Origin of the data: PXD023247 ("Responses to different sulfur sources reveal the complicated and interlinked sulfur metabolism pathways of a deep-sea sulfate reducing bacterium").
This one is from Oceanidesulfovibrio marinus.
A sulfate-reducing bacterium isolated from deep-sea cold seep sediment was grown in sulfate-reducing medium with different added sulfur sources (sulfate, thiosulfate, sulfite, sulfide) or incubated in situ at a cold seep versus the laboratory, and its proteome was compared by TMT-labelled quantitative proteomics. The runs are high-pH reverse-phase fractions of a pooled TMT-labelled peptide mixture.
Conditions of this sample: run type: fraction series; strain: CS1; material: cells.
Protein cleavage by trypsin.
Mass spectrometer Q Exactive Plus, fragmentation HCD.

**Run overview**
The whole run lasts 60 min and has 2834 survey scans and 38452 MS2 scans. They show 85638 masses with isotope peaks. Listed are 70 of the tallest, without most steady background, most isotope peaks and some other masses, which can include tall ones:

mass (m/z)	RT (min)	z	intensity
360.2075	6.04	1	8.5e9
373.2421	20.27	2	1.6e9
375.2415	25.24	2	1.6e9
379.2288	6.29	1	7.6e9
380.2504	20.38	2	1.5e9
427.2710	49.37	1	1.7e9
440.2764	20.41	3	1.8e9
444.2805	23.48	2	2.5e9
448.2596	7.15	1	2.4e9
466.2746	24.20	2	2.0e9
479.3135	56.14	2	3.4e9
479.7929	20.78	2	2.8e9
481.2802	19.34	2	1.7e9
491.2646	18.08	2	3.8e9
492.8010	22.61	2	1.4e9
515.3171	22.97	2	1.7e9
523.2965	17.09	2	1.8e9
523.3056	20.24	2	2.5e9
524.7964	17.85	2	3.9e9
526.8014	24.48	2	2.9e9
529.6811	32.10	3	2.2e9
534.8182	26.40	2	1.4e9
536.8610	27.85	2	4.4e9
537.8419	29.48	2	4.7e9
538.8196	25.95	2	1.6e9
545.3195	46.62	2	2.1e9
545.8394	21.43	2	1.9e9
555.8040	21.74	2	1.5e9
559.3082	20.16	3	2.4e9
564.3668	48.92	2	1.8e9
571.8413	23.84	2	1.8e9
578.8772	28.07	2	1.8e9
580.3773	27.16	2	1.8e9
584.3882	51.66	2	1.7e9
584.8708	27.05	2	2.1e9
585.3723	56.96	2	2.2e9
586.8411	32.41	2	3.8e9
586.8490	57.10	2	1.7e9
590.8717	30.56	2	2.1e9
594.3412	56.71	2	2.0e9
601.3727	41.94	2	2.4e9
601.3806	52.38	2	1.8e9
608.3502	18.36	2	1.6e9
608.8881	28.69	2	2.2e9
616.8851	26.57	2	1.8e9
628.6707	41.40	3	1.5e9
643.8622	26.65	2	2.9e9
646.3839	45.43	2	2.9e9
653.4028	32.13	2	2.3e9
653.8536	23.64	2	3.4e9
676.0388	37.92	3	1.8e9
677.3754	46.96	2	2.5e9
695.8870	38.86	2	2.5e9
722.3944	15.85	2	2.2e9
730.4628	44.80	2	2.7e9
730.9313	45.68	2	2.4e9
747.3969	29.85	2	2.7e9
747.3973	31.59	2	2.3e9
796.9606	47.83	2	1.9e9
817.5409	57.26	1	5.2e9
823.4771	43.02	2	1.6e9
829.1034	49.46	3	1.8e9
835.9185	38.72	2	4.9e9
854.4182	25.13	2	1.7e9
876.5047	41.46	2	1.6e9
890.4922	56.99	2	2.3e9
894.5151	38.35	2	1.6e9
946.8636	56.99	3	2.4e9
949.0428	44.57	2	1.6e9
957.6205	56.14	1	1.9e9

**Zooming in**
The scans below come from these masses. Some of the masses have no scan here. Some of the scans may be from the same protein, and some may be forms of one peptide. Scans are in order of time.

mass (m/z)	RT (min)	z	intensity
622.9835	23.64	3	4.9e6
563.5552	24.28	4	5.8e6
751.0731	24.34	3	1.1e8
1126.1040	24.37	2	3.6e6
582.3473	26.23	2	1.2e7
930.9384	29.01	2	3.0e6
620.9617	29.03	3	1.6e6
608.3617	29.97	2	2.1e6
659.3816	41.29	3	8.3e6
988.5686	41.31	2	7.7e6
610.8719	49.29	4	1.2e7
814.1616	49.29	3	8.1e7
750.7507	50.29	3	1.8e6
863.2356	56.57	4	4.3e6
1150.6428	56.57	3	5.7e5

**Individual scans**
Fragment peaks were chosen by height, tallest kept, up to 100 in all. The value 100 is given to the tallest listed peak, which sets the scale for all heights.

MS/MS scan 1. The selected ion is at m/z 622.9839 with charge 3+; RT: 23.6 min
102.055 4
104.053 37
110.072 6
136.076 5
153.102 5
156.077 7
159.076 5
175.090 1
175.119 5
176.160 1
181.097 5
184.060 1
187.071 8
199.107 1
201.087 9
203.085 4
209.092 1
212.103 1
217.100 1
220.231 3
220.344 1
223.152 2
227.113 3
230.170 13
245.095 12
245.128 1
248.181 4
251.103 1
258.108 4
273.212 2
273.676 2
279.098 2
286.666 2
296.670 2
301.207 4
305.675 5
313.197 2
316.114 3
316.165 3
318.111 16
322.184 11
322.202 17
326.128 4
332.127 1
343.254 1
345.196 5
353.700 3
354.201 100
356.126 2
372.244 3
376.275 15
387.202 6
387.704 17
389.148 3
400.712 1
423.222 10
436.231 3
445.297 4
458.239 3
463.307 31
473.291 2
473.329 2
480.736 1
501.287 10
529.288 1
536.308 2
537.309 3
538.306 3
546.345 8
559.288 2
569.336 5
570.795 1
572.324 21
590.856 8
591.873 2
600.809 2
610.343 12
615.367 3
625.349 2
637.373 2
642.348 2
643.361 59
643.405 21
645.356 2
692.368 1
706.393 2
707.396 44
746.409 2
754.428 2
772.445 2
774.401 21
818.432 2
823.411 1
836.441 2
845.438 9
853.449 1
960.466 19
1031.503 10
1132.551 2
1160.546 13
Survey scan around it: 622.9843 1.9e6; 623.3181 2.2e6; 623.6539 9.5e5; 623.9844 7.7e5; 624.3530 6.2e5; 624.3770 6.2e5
Putative peptide: (tmt)-AAEAAMADAEPM(ox)SK(tmt), probability 0.99
Protein: Xanthine dehydrogenase family protein subunit M (DQK91_14280, A0A6P1ZIL5)
Explained peaks: imm. E 102.055, imm. M 104.053, AD-28 internal 159.076, AM-28 internal 175.090, AD internal 187.071, AE internal 201.087, AM internal 203.085, PM(ox)-28 internal 217.100, y2-18^2 223.152, tag ion 230.170, PM(ox) internal 245.095, ADA internal 258.108, a1 273.212, y3-64^2 273.676, y3-18^2 296.670, b1 301.207, y3^2 305.675, DAE internal 316.114, MAD internal 318.111, y4-64^2 322.202, PM(ox)S internal 332.127, y4-18^2 345.196, y4^2 354.201, b2 372.244, y1 376.275, AMAD internal 389.148, y2-18 445.297, y2 463.307, a3 473.291, b3 501.287, y3-64 546.345, b4 572.324, y3 610.343, a5 615.367, b5-18 625.349, b5 643.361, y4 707.396, a6 746.409, b6 774.401, y5-18 818.432, y5 836.441, b7 845.438, b8 960.466, b9 1031.503, a10 1132.551, b10 1160.546

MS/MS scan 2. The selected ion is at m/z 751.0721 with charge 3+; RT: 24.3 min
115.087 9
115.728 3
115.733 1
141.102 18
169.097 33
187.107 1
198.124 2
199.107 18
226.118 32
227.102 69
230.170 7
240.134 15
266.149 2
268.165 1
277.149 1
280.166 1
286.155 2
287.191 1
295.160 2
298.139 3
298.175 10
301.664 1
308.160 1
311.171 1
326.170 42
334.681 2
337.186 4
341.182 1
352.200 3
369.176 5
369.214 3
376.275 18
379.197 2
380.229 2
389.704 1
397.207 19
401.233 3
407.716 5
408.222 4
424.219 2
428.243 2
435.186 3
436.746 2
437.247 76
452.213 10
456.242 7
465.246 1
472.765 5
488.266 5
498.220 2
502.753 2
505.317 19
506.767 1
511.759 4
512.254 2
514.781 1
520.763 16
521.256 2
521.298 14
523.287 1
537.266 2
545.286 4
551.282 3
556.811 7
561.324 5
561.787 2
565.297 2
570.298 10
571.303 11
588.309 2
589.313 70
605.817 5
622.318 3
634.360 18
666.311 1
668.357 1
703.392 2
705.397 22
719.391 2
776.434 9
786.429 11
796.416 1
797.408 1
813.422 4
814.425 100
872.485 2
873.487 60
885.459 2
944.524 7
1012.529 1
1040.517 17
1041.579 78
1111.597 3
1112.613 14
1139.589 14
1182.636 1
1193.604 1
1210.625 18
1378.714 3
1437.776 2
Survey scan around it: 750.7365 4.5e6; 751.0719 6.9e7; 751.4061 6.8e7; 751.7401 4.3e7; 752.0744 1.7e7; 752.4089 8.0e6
Putative peptide: (tmt)-GNSTPQPEVAPAPAAEEK(tmt), probability 0.99
Protein: Response regulator (DQK91_00740, A0A6P1ZPL4)
Explained peaks: AP-28 internal 141.102, AP internal 169.097, PQ-28 internal 198.124, TP internal 199.107, PQ internal 226.118, PE internal 227.102, tag ion 230.170, APA internal 240.134, PAP internal 266.149, VAP internal 268.165, b1 287.191, PEV-18 internal 308.160, APAA internal 311.171, PEV internal 326.170, APAP internal 337.186, PAAE internal 369.176, y1 376.275, PEVA internal 397.207, b2 401.233, PAPAA internal 408.222, TPQP internal 424.219, y6-18^2 428.243, y6^2 437.247, PQPE internal 452.213, y7^2 472.765, b3 488.266, PAAEE internal 498.220, y2 505.317, PAPAAE internal 537.266, PQPEV internal 551.282, y9^2 556.811, PEVAPA internal 565.297, b4-18 571.303, b4 589.313, PQPEVA internal 622.318, y3 634.360, b5-18 668.357, y4 705.397, y12^2 719.391, y5 776.434, a6 786.429, b6-18 796.416, b6 814.425, y6 873.487, y7 944.524, a8 1012.529, b8 1040.517, y8 1041.579, a9 1111.597, y9 1112.613, b9 1139.589, a10 1182.636, b10-17 1193.604, b10 1210.625, b12 1378.714, y12 1437.776

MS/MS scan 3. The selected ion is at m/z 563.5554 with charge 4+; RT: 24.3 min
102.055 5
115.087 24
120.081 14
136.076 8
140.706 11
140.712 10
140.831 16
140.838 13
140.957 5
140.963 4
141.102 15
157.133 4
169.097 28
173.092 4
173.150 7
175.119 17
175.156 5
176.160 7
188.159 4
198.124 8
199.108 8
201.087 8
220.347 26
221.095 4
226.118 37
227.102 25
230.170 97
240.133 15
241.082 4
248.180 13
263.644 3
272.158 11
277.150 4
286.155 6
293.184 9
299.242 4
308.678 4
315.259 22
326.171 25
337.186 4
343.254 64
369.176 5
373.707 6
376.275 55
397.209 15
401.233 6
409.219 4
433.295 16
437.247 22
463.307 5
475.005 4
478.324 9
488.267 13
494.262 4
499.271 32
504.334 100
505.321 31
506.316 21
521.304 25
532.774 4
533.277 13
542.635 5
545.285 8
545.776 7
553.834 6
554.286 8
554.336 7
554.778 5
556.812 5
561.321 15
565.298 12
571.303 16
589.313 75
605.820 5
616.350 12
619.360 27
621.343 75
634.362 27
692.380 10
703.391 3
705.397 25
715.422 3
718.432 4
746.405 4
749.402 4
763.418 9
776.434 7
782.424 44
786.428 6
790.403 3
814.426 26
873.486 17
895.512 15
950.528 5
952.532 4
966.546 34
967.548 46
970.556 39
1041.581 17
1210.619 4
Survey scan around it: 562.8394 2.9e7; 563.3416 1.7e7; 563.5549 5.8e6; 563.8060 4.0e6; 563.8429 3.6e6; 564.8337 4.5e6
The same neutral mass as scan 2, at another charge and at about the same time. Recurring here: scan 2's y2, y3, y4, y5, y6, y6^2, y8 and y9^2.
Putative peptide: (tmt)-GNSTPQPEVAPAPAAEEK(tmt), probability 0.99
Protein: Response regulator (DQK91_00740, A0A6P1ZPL4)
Explained peaks: imm. E 102.055, tag ion 230.170, APA internal 240.133, y3-18^2 308.678, PEV internal 326.171, APAP internal 337.186, PAAE internal 369.176, y1 376.275, PEVA internal 397.209, b2 401.233, y6^2 437.247, b3 488.267, PEVAP internal 494.262, y2 505.321, y9^2 556.812, a4 561.321, PEVAPA internal 565.298, b4-18 571.303, b4 589.313, y3-18 616.350, y3 634.362, y4 705.397, y5 776.434, a6 786.428, b6 814.426, y6 873.486, y8 1041.581, b10 1210.619

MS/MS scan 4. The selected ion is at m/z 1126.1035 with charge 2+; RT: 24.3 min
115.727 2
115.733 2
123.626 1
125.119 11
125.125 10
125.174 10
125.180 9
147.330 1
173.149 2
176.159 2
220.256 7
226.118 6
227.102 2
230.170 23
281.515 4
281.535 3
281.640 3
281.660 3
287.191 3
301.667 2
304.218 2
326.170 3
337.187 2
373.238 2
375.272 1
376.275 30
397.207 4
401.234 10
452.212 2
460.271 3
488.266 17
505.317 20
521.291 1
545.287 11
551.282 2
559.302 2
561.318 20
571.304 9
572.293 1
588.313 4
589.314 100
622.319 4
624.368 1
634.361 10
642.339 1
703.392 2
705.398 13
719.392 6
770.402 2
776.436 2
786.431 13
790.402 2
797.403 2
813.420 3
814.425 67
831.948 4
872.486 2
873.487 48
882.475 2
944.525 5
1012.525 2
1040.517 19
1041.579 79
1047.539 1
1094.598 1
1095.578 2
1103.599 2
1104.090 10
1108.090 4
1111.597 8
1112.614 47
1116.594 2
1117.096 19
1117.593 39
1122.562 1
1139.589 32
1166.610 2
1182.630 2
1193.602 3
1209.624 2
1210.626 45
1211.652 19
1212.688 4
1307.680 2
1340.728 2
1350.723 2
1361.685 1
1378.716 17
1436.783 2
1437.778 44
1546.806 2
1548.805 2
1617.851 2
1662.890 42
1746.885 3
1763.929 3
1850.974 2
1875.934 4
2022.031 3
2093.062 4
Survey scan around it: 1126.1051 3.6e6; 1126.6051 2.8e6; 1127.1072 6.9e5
The same neutral mass as scan 3, in a different charge state and at about the same time. The peaks in common include scan 3's b10, y1, y2, y3, y4, y5, y6 and y8.
Putative peptide: (tmt)-GNSTPQPEVAPAPAAEEK(tmt), probability 0.99
Protein: Response regulator (DQK91_00740, A0A6P1ZPL4)
Explained peaks: PQ internal 226.118, PE internal 227.102, tag ion 230.170, b1 287.191, PEV internal 326.170, APAP internal 337.187, a2 373.238, y1 376.275, PEVA internal 397.207, b2 401.234, PQPE internal 452.212, a3 460.271, b3 488.266, y2 505.317, PQPEV internal 551.282, a4 561.318, b4-18 571.304, b4-17 572.293, b4 589.314, PQPEVA internal 622.319, y3 634.361, y4 705.398, y12^2 719.392, y5 776.436, a6 786.431, b6-17 797.403, b6 814.425, y14^2 831.948, y6 873.487, y15^2 882.475, y7 944.525, a8 1012.525, b8 1040.517, y8 1041.579, y9-18 1094.598, y9-17 1095.578, a9 1111.597, y9 1112.614, prec-18^2 1117.096, prec-17^2 1117.593, b9-17 1122.562, b9 1139.589, a10 1182.630, b10-17 1193.602, b10 1210.626, b11 1307.680, y11 1340.728, a12 1350.723, b12-17 1361.685, b12 1378.716, y12 1437.778, b14 1546.806, y13-17 1548.805, b15 1617.851, y14 1662.890, b16 1746.885, y15 1763.929, y16 1850.974, b17 1875.934

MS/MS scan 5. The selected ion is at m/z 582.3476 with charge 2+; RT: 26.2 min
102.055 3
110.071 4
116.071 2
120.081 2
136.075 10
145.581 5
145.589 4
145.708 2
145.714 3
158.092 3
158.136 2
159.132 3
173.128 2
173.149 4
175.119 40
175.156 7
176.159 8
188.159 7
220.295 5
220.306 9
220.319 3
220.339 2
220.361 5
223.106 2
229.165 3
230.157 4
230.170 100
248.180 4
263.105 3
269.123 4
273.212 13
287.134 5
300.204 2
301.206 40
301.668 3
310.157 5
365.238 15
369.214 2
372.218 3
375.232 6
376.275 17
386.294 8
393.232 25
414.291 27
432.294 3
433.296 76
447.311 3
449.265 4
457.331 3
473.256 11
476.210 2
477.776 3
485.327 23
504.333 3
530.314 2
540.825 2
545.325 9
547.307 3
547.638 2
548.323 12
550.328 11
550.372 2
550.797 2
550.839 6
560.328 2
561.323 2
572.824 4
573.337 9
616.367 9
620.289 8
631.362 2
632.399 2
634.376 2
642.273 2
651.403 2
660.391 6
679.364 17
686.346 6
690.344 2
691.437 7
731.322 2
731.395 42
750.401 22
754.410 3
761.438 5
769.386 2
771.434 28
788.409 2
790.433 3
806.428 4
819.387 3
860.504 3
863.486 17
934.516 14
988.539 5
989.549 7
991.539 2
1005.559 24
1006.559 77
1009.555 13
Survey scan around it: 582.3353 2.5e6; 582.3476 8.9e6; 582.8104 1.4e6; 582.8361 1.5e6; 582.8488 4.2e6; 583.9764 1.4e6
Putative peptide: (tmt)-ALAMDGK(tmt), probability 0.99
Protein: Xanthine dehydrogenase family protein subunit M (DQK91_14280, A0A6P1ZIL5)
Explained peaks: tag ion 230.170, a1 273.212, b1 301.206, y1 376.275, a2 386.294, b2 414.291, y2 433.296, a3 457.331, b3 485.327, y3-18 530.314, y3 548.323, prec-18^2 573.337, b4 616.367, y4 679.364, b5 731.395, y5 750.401, b6 788.409, y6 863.486

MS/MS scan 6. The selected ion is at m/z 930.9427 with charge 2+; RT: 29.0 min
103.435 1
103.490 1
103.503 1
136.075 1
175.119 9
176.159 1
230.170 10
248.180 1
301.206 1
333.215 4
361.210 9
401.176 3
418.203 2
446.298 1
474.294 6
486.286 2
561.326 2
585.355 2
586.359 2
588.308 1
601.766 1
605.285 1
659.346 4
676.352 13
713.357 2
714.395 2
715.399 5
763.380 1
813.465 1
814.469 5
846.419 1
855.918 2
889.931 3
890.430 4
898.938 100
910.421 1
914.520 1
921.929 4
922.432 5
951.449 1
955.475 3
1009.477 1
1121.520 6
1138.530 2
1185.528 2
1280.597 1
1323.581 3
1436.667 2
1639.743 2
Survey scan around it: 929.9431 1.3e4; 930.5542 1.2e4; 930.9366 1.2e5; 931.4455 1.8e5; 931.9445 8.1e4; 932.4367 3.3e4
Putative peptide: (tmt)-MLSDSM(ox)YEAAVNER, probability 0.99
Protein: TRAP transporter substrate-binding protein (E8L03_18850, A0ABX6NJM5)
Explained peaks: imm. Y 136.075, y1 175.119, tag ion 230.170, a1 333.215, b1 361.210, y3-17 401.176, y3 418.203, a2 446.298, b2 474.294, b3 561.326, y5 588.308, y6 659.346, b4 676.352, b5 763.380, b6-64 846.419, prec-64^2 898.938, b6 910.421, prec-18^2 921.929, prec-18^2 isotope 922.432, y8 951.449, y10-64 1121.520, b8-64 1138.530, y10 1185.528, b10-64 1280.597, y12-64 1323.581, y13-64 1436.667

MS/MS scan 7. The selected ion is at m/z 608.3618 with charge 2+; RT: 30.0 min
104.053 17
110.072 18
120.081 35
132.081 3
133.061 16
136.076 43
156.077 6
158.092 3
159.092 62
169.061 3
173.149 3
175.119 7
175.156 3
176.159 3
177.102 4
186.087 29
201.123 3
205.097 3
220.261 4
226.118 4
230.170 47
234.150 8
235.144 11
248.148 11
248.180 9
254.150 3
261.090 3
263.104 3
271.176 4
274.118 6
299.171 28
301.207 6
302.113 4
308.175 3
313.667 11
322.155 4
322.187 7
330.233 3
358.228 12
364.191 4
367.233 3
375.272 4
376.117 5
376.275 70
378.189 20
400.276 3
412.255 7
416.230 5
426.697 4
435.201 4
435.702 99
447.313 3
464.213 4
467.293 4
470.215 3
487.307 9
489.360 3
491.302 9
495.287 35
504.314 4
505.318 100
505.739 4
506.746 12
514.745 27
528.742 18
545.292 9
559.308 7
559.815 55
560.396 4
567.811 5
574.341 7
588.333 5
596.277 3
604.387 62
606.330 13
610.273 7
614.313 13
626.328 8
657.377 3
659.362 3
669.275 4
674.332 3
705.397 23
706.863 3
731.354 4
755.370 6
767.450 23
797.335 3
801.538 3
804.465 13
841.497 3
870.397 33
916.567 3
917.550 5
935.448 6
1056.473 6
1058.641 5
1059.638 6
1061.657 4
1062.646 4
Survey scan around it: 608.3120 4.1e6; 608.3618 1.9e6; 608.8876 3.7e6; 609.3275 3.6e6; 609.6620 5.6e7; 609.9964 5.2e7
Putative peptide: ANILVVDDK(tmt), probability 0.99
Protein: Response regulator (DQK91_00740, A0A6P1ZPL4)
Explained peaks: a2 158.092, b2-17 169.061, b2 186.087, tag ion 230.170, a3 271.176, b3 299.171, y1 376.275, b4 412.255, y2 491.302, y3 606.330, y4 705.397, y5 804.465, y6 917.550

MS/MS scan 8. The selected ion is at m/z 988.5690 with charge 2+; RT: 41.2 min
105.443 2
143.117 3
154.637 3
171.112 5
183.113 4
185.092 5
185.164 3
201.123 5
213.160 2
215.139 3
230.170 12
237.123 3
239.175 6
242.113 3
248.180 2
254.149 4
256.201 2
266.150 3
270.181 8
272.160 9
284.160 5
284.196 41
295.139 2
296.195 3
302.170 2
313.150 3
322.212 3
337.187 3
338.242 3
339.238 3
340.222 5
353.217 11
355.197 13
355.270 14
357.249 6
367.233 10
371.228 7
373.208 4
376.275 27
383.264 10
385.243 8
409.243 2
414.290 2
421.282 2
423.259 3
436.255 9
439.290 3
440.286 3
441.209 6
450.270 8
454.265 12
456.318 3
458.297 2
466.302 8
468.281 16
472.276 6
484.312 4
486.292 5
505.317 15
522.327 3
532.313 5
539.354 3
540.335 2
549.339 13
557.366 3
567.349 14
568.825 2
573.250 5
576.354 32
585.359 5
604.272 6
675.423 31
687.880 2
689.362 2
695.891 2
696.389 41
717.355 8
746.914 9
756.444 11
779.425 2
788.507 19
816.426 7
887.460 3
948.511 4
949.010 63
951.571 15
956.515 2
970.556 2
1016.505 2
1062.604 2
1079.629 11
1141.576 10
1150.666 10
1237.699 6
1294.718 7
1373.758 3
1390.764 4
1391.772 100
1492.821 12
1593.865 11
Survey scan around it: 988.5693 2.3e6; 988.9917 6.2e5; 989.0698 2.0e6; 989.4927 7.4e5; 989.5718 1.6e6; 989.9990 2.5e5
Putative peptide: LGIVTTPGSAQYIVAEK(tmt), probability 0.99
Protein: TRAP transporter substrate-binding protein (E8L03_18850, A0ABX6NJM5)
Explained peaks: a2 143.117, b2 171.112, VT-18 internal 183.113, IV-28 internal 185.164, VT internal 201.123, IV internal 213.160, tag ion 230.170, PGS internal 242.113, a3 256.201, GIV internal 270.181, VTT-18 internal 284.160, b3 284.196, VTT internal 302.170, PGSA internal 313.150, a4 355.270, GIVT internal 371.228, y1 376.275, b4 383.264, PGSAQ internal 441.209, a5 456.318, b5-18 466.302, b5 484.312, y2 505.317, a6 557.366, b6-18 567.349, y3 576.354, b6 585.359, PGSAQY internal 604.272, y4 675.423, y11-17^2 687.880, y11^2 696.389, y12^2 746.914, y5 788.507, y6 951.571, y7-17 1062.604, y7 1079.629, y8 1150.666, y9 1237.699, y10 1294.718, y11-18 1373.758, y11 1391.772, y12 1492.821, y13 1593.865

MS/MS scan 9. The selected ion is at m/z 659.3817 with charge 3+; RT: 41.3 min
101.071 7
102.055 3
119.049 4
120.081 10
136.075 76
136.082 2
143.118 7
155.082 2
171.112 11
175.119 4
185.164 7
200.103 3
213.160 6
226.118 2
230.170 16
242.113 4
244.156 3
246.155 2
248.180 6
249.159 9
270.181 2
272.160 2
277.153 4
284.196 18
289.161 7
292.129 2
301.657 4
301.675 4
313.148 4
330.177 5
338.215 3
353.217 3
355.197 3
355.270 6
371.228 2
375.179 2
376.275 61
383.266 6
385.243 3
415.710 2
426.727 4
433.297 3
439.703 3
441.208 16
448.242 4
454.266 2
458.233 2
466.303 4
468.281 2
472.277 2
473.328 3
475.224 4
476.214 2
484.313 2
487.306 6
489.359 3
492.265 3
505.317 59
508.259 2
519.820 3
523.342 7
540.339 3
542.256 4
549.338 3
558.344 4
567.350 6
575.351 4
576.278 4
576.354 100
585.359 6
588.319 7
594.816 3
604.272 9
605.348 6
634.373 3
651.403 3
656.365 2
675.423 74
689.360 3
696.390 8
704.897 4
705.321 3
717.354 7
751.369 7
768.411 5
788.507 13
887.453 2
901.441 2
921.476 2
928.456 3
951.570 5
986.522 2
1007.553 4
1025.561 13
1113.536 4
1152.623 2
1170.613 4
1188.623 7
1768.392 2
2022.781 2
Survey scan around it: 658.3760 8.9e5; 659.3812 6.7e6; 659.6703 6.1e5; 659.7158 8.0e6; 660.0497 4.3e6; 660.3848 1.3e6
Same neutral mass as scan 8, at another charge and at about the same time. Shared peaks include scan 8's b6, y1, y2, y3, y4, y5, y6 and y11^2.
Putative peptide: LGIVTTPGSAQYIVAEK(tmt), probability 0.99
Protein: TRAP transporter substrate-binding protein (E8L03_18850, A0ABX6NJM5)
Explained peaks: imm. Q 101.071, imm. E 102.055, imm. Y 136.075, a2 143.118, PG internal 155.082, b2 171.112, IV-28 internal 185.164, AQ internal 200.103, IV internal 213.160, tag ion 230.170, PGS internal 242.113, y2-18^2 244.156, YI-28 internal 249.159, GIV internal 270.181, YI internal 277.153, b3 284.196, QY internal 292.129, PGSA internal 313.148, y4^2 338.215, a4 355.270, GIVT internal 371.228, y1 376.275, b4 383.266, PGSAQ internal 441.208, b5-18 466.303, b5 484.313, y2-18 487.306, y2 505.317, y3-18 558.344, b6-18 567.350, y3 576.354, b6 585.359, PGSAQY internal 604.272, y4 675.423, y11^2 696.390, y5 788.507, y6 951.570, b11-18 1007.553, b11 1025.561, b12-18 1170.613, b12 1188.623

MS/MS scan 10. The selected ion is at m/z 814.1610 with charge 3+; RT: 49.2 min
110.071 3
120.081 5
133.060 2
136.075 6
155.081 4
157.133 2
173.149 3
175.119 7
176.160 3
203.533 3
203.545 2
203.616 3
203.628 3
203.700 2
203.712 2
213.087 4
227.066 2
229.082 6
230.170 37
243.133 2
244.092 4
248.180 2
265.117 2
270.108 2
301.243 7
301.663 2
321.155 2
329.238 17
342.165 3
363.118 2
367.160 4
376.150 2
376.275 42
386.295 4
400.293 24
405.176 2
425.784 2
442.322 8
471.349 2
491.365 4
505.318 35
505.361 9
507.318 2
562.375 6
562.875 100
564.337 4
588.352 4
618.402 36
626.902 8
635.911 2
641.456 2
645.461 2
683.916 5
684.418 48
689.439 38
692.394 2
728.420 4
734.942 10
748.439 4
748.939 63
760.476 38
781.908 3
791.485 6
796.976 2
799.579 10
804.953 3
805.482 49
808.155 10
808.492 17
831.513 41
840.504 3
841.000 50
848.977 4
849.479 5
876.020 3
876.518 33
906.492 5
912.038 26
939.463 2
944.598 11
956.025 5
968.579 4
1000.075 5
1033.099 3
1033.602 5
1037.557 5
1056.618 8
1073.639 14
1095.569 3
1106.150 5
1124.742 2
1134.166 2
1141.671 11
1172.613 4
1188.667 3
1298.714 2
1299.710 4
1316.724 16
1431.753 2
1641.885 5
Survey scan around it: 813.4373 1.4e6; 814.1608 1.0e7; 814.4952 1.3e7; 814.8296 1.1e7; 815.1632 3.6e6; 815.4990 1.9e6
Putative peptide: (tmt)-VLK(tmt)PLDQDEIAAALEK(tmt), probability 0.99
Protein: Response regulator (DQK91_00740, A0A6P1ZPL4)
Explained peaks: tag ion 230.170, EI internal 243.133, DQ internal 244.092, a1 301.243, b1 329.238, y1 376.275, b3^2 400.293, b2 442.322, LK(tmt) internal 471.349, y2 505.318, b5^2 505.361, b6^2 562.875, y3 618.402, b7^2 626.902, b8^2 684.418, y4 689.439, b9^2 748.939, y5 760.476, b3 799.579, b10^2 805.482, prec-18^3 808.155, prec-18^3 isotope 808.492, y6 831.513, b11^2 841.000, b12^2 876.518, b13^2 912.038, y7 944.598, b14^2 968.579, y14^2 1000.075, b15^2 1033.099, b15^2 isotope 1033.602, y15^2 1056.618, y8 1073.639, b6 1124.742, y9 1188.667, y10-18 1298.714, y10 1316.724, y11 1431.753, y13 1641.885

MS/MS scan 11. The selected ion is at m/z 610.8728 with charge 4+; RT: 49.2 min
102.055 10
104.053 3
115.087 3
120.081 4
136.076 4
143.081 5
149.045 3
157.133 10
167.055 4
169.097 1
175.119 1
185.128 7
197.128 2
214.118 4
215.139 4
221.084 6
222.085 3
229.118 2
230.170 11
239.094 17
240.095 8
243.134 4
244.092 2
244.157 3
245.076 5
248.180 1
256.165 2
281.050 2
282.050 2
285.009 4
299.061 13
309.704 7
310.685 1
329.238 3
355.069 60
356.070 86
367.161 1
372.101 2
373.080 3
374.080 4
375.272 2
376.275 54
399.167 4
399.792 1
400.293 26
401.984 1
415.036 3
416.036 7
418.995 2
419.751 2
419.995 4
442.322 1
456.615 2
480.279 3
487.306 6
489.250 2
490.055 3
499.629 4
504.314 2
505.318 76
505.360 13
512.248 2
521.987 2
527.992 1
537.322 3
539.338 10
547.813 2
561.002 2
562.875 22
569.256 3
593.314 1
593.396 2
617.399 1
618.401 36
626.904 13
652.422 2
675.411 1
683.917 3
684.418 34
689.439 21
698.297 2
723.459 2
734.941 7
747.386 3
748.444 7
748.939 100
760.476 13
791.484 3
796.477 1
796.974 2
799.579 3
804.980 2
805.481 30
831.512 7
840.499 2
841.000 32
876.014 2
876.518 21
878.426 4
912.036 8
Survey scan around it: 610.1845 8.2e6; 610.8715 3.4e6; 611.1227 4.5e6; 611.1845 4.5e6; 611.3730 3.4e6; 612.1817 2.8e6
Same neutral mass as scan 10, at another charge and at about the same time. Recurring here: scan 10's b12^2, b13^2, y1, y2, y3, y4, y5 and y6.
Putative peptide: (tmt)-VLK(tmt)PLDQDEIAAALEK(tmt), probability 0.99
Protein: Response regulator (DQK91_00740, A0A6P1ZPL4)
Explained peaks: imm. E 102.055, AA-28 internal 115.087, AA internal 143.081, IA-28 internal 157.133, IA internal 185.128, AAA internal 214.118, EI-28 internal 215.139, LD internal 229.118, tag ion 230.170, EI internal 243.134, DQ internal 244.092, y2-18^2 244.157, DE internal 245.076, IAA internal 256.165, y3^2 309.704, b1 329.238, y1 376.275, b3^2 400.293, b2 442.322, y2-18 487.306, y2 505.318, b5^2 505.360, y8^2 537.322, b6^2 562.875, PLDQD internal 569.256, y3 618.401, b7^2 626.904, b8-18^2 675.411, b8^2 684.418, y4 689.439, PLDQDE internal 698.297, b9^2 748.939, y5 760.476, b10-18^2 796.477, b10-17^2 796.974, b3 799.579, b10^2 805.481, y6 831.512, b11^2 841.000, b12^2 876.518, b13^2 912.036

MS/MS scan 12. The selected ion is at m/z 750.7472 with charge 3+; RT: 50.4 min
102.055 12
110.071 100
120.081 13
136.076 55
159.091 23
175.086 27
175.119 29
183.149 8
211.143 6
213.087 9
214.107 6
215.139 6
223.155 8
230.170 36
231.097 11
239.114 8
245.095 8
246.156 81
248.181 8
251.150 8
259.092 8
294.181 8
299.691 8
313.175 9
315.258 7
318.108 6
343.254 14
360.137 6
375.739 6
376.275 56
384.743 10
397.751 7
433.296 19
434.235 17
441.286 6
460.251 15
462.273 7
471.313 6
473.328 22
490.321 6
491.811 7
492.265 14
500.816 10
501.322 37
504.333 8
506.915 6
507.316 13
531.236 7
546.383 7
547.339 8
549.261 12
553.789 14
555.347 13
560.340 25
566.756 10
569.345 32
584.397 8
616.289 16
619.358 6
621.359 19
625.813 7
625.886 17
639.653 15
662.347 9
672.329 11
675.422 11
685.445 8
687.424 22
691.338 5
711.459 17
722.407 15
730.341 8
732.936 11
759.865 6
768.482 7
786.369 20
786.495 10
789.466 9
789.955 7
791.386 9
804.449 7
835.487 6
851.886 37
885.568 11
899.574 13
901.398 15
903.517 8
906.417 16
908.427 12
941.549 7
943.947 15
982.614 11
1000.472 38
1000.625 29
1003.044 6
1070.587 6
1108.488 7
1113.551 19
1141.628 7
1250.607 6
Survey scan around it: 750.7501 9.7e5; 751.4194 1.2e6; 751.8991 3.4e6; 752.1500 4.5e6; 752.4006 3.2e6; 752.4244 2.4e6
Putative peptide: (tmt)-IGALTTLTHIVDNPDVN(deam)AR, probability 0.99
Protein: Xanthine dehydrogenase family protein subunit M (DQK91_14280, A0A6P1ZIL5)
Explained peaks: imm. H 110.071, y1 175.119, tag ion 230.170, y2 246.156, a1 315.258, b1 343.254, y4 460.251, b3 471.313, b9-18^2 560.340, b9^2 569.345, b4 584.397, y11^2 625.813, b10^2 625.886, y6 672.329, b11^2 675.422, b5 685.445, b12^2 732.936, b6-18 768.482, y7 786.369, b6 786.495, b13^2 789.955, b7 899.574, y8 901.398, b8-18 982.614, y9 1000.472, b8 1000.625, b17^2 1003.044, y10 1113.551, y11 1250.607

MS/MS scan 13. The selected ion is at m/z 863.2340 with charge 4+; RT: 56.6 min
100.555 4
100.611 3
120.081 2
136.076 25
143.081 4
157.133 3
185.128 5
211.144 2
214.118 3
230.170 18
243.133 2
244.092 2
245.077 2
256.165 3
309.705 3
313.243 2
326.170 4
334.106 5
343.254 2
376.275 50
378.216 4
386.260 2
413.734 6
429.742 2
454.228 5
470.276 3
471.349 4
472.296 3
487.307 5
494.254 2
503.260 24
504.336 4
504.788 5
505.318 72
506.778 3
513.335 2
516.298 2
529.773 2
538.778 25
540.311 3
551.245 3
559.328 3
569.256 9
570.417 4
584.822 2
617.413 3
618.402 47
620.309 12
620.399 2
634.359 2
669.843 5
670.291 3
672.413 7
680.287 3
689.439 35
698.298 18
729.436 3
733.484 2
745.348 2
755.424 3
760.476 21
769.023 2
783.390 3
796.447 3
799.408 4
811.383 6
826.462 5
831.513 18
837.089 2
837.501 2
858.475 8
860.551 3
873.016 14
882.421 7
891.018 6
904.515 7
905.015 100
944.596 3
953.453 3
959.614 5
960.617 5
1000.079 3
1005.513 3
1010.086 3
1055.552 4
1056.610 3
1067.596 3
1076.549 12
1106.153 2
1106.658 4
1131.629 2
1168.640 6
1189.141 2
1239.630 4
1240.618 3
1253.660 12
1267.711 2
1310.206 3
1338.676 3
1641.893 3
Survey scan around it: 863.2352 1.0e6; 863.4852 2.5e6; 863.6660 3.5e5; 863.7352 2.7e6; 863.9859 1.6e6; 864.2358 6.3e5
Relative to scan 11, this peptide measures about 1009.44 Da heavier. Shared peaks include that scan's y1, y2, y3, y3^2, y4, y5 and y6. Shifted by that mass, divided by the ion's charge: scan 11's b1 to 1338.676 (b10 here), b3^2 to 905.015 (b12^2 here), b5^2 to 1010.086 (b14^2 here), b6^2 to 1067.596 (b15^2 here), b7^2 to 1131.629 (b16^2 here).
Putative peptide: (tmt)-LESLGEM(ox)AYVLK(tmt)PLDQDEIAAALEK(tmt), probability 0.99
Protein: Response regulator (DQK91_00740, A0A6P1ZPL4)
Explained peaks: imm. Y 136.076, AA internal 143.081, IA-28 internal 157.133, IA internal 185.128, PL internal 211.144, AAA internal 214.118, tag ion 230.170, EI internal 243.133, DQ internal 244.092, DE internal 245.077, IAA internal 256.165, y3^2 309.705, PLD internal 326.170, GEM(ox) internal 334.106, b1 343.254, y1 376.275, PLDQ internal 454.228, LK(tmt) internal 471.349, b2 472.296, y2-18 487.307, y2 505.318, b3 559.328, PLDQD internal 569.256, VLK(tmt) internal 570.417, y3 618.402, b4 672.413, y4 689.439, PLDQDE internal 698.298, b5 729.436, YVLK(tmt) internal 733.484, y5 760.476, y6 831.513, b6 858.475, b12^2 905.015, y7 944.596, y14^2 1000.079, b7 1005.513, b14^2 1010.086, y15^2 1056.610, b15^2 1067.596, b8 1076.549, y16^2 1106.153, y16^2 isotope 1106.658, b16^2 1131.629, b17^2 1189.141, b18^2 1253.660, b19^2 1310.206, b10 1338.676, y13 1641.893

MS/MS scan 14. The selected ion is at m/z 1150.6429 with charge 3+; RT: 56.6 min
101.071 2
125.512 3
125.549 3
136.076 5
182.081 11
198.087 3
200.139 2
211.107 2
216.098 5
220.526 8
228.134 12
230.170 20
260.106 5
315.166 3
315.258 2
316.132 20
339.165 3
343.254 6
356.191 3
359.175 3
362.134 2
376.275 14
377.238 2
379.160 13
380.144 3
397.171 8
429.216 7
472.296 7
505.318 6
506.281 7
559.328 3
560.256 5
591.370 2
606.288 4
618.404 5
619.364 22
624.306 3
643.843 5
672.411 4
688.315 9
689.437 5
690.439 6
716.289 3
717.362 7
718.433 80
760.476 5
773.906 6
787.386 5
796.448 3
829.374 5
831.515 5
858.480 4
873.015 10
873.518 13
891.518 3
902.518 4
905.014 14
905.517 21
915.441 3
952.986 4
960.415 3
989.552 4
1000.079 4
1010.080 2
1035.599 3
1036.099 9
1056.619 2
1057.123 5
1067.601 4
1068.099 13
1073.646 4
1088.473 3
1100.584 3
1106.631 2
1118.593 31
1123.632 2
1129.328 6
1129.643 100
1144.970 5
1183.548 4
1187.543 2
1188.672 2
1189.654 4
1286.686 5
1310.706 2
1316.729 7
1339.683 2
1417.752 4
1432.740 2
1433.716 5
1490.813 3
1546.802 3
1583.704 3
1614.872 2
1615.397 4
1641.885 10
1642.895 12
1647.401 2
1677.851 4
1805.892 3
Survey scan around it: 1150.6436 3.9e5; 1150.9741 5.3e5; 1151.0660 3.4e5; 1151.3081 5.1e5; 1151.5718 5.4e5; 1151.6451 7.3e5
Same neutral mass as scan 13, at another charge and at about the same time. Shared peaks include that scan's y2, y3, y4, y5, y6, y13, y14^2 and y15^2.
Putative peptide: (tmt)-LESLGEM(ox)AYVLK(tmt)PLDQDEIAAALEK(tmt), probability 0.99
Protein: Response regulator (DQK91_00740, A0A6P1ZPL4)
Explained peaks: imm. Q 101.071, imm. Y 136.076, tag ion 230.170, a1 315.258, b1 343.254, y1 376.275, b2 472.296, y2 505.318, b3 559.328, y3 618.404, b4 672.411, y4 689.437, y5 760.476, y6 831.515, b6 858.480, b12^2 905.014, b12^2 isotope 905.517, y14^2 1000.079, b14^2 1010.080, y15^2 1056.619, y15^2 isotope 1057.123, b15^2 1067.601, y8 1073.646, prec-17^3 1144.970, y9 1188.672, y10 1316.729, y13 1641.885, y13 isotope 1642.895

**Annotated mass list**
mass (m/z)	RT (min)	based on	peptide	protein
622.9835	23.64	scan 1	(tmt)-AAEAAMADAEPM(ox)SK(tmt)	Xanthine dehydrogenase family protein subunit M (A0A6P1ZIL5)
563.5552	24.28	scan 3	(tmt)-GNSTPQPEVAPAPAAEEK(tmt)	Response regulator (A0A6P1ZPL4)
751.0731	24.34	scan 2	(tmt)-GNSTPQPEVAPAPAAEEK(tmt)	Response regulator (A0A6P1ZPL4)
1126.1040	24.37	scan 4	(tmt)-GNSTPQPEVAPAPAAEEK(tmt)	Response regulator (A0A6P1ZPL4)
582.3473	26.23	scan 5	(tmt)-ALAMDGK(tmt)	Xanthine dehydrogenase family protein subunit M (A0A6P1ZIL5)
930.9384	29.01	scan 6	(tmt)-MLSDSM(ox)YEAAVNER	TRAP transporter substrate-binding protein (A0ABX6NJM5)
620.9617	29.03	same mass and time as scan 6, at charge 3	(tmt)-MLSDSM(ox)YEAAVNER	TRAP transporter substrate-binding protein (A0ABX6NJM5)
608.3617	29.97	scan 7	ANILVVDDK(tmt)	Response regulator (A0A6P1ZPL4)
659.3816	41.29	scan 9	LGIVTTPGSAQYIVAEK(tmt)	TRAP transporter substrate-binding protein (A0ABX6NJM5)
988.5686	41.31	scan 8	LGIVTTPGSAQYIVAEK(tmt)	TRAP transporter substrate-binding protein (A0ABX6NJM5)
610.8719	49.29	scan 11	(tmt)-VLK(tmt)PLDQDEIAAALEK(tmt)	Response regulator (A0A6P1ZPL4)
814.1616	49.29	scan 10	(tmt)-VLK(tmt)PLDQDEIAAALEK(tmt)	Response regulator (A0A6P1ZPL4)
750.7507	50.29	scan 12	(tmt)-IGALTTLTHIVDNPDVN(deam)AR	Xanthine dehydrogenase family protein subunit M (A0A6P1ZIL5)
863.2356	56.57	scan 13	(tmt)-LESLGEM(ox)AYVLK(tmt)PLDQDEIAAALEK(tmt)	Response regulator (A0A6P1ZPL4)
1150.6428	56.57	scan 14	(tmt)-LESLGEM(ox)AYVLK(tmt)PLDQDEIAAALEK(tmt)	Response regulator (A0A6P1ZPL4)

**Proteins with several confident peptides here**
- Scans 1, 5 and 12: 3 peptides of Xanthine dehydrogenase family protein subunit M (DQK91_14280, A0A6P1ZIL5). These scans cover residues 70-88, 247-253 and 292-305 of its 326 residues.
- Scans 2, 3, 4, 7, 10, 11, 13 and 14: 4 peptides of Response regulator (DQK91_00740, A0A6P1ZPL4). These scans cover residues 2-10, 93-117 and 123-140 of its 217 residues.
- Scans 6, 8 and 9: 2 peptides of TRAP transporter substrate-binding protein (E8L03_18850, A0ABX6NJM5). These scans cover residues 29-45 and 253-266 of its 327 residues.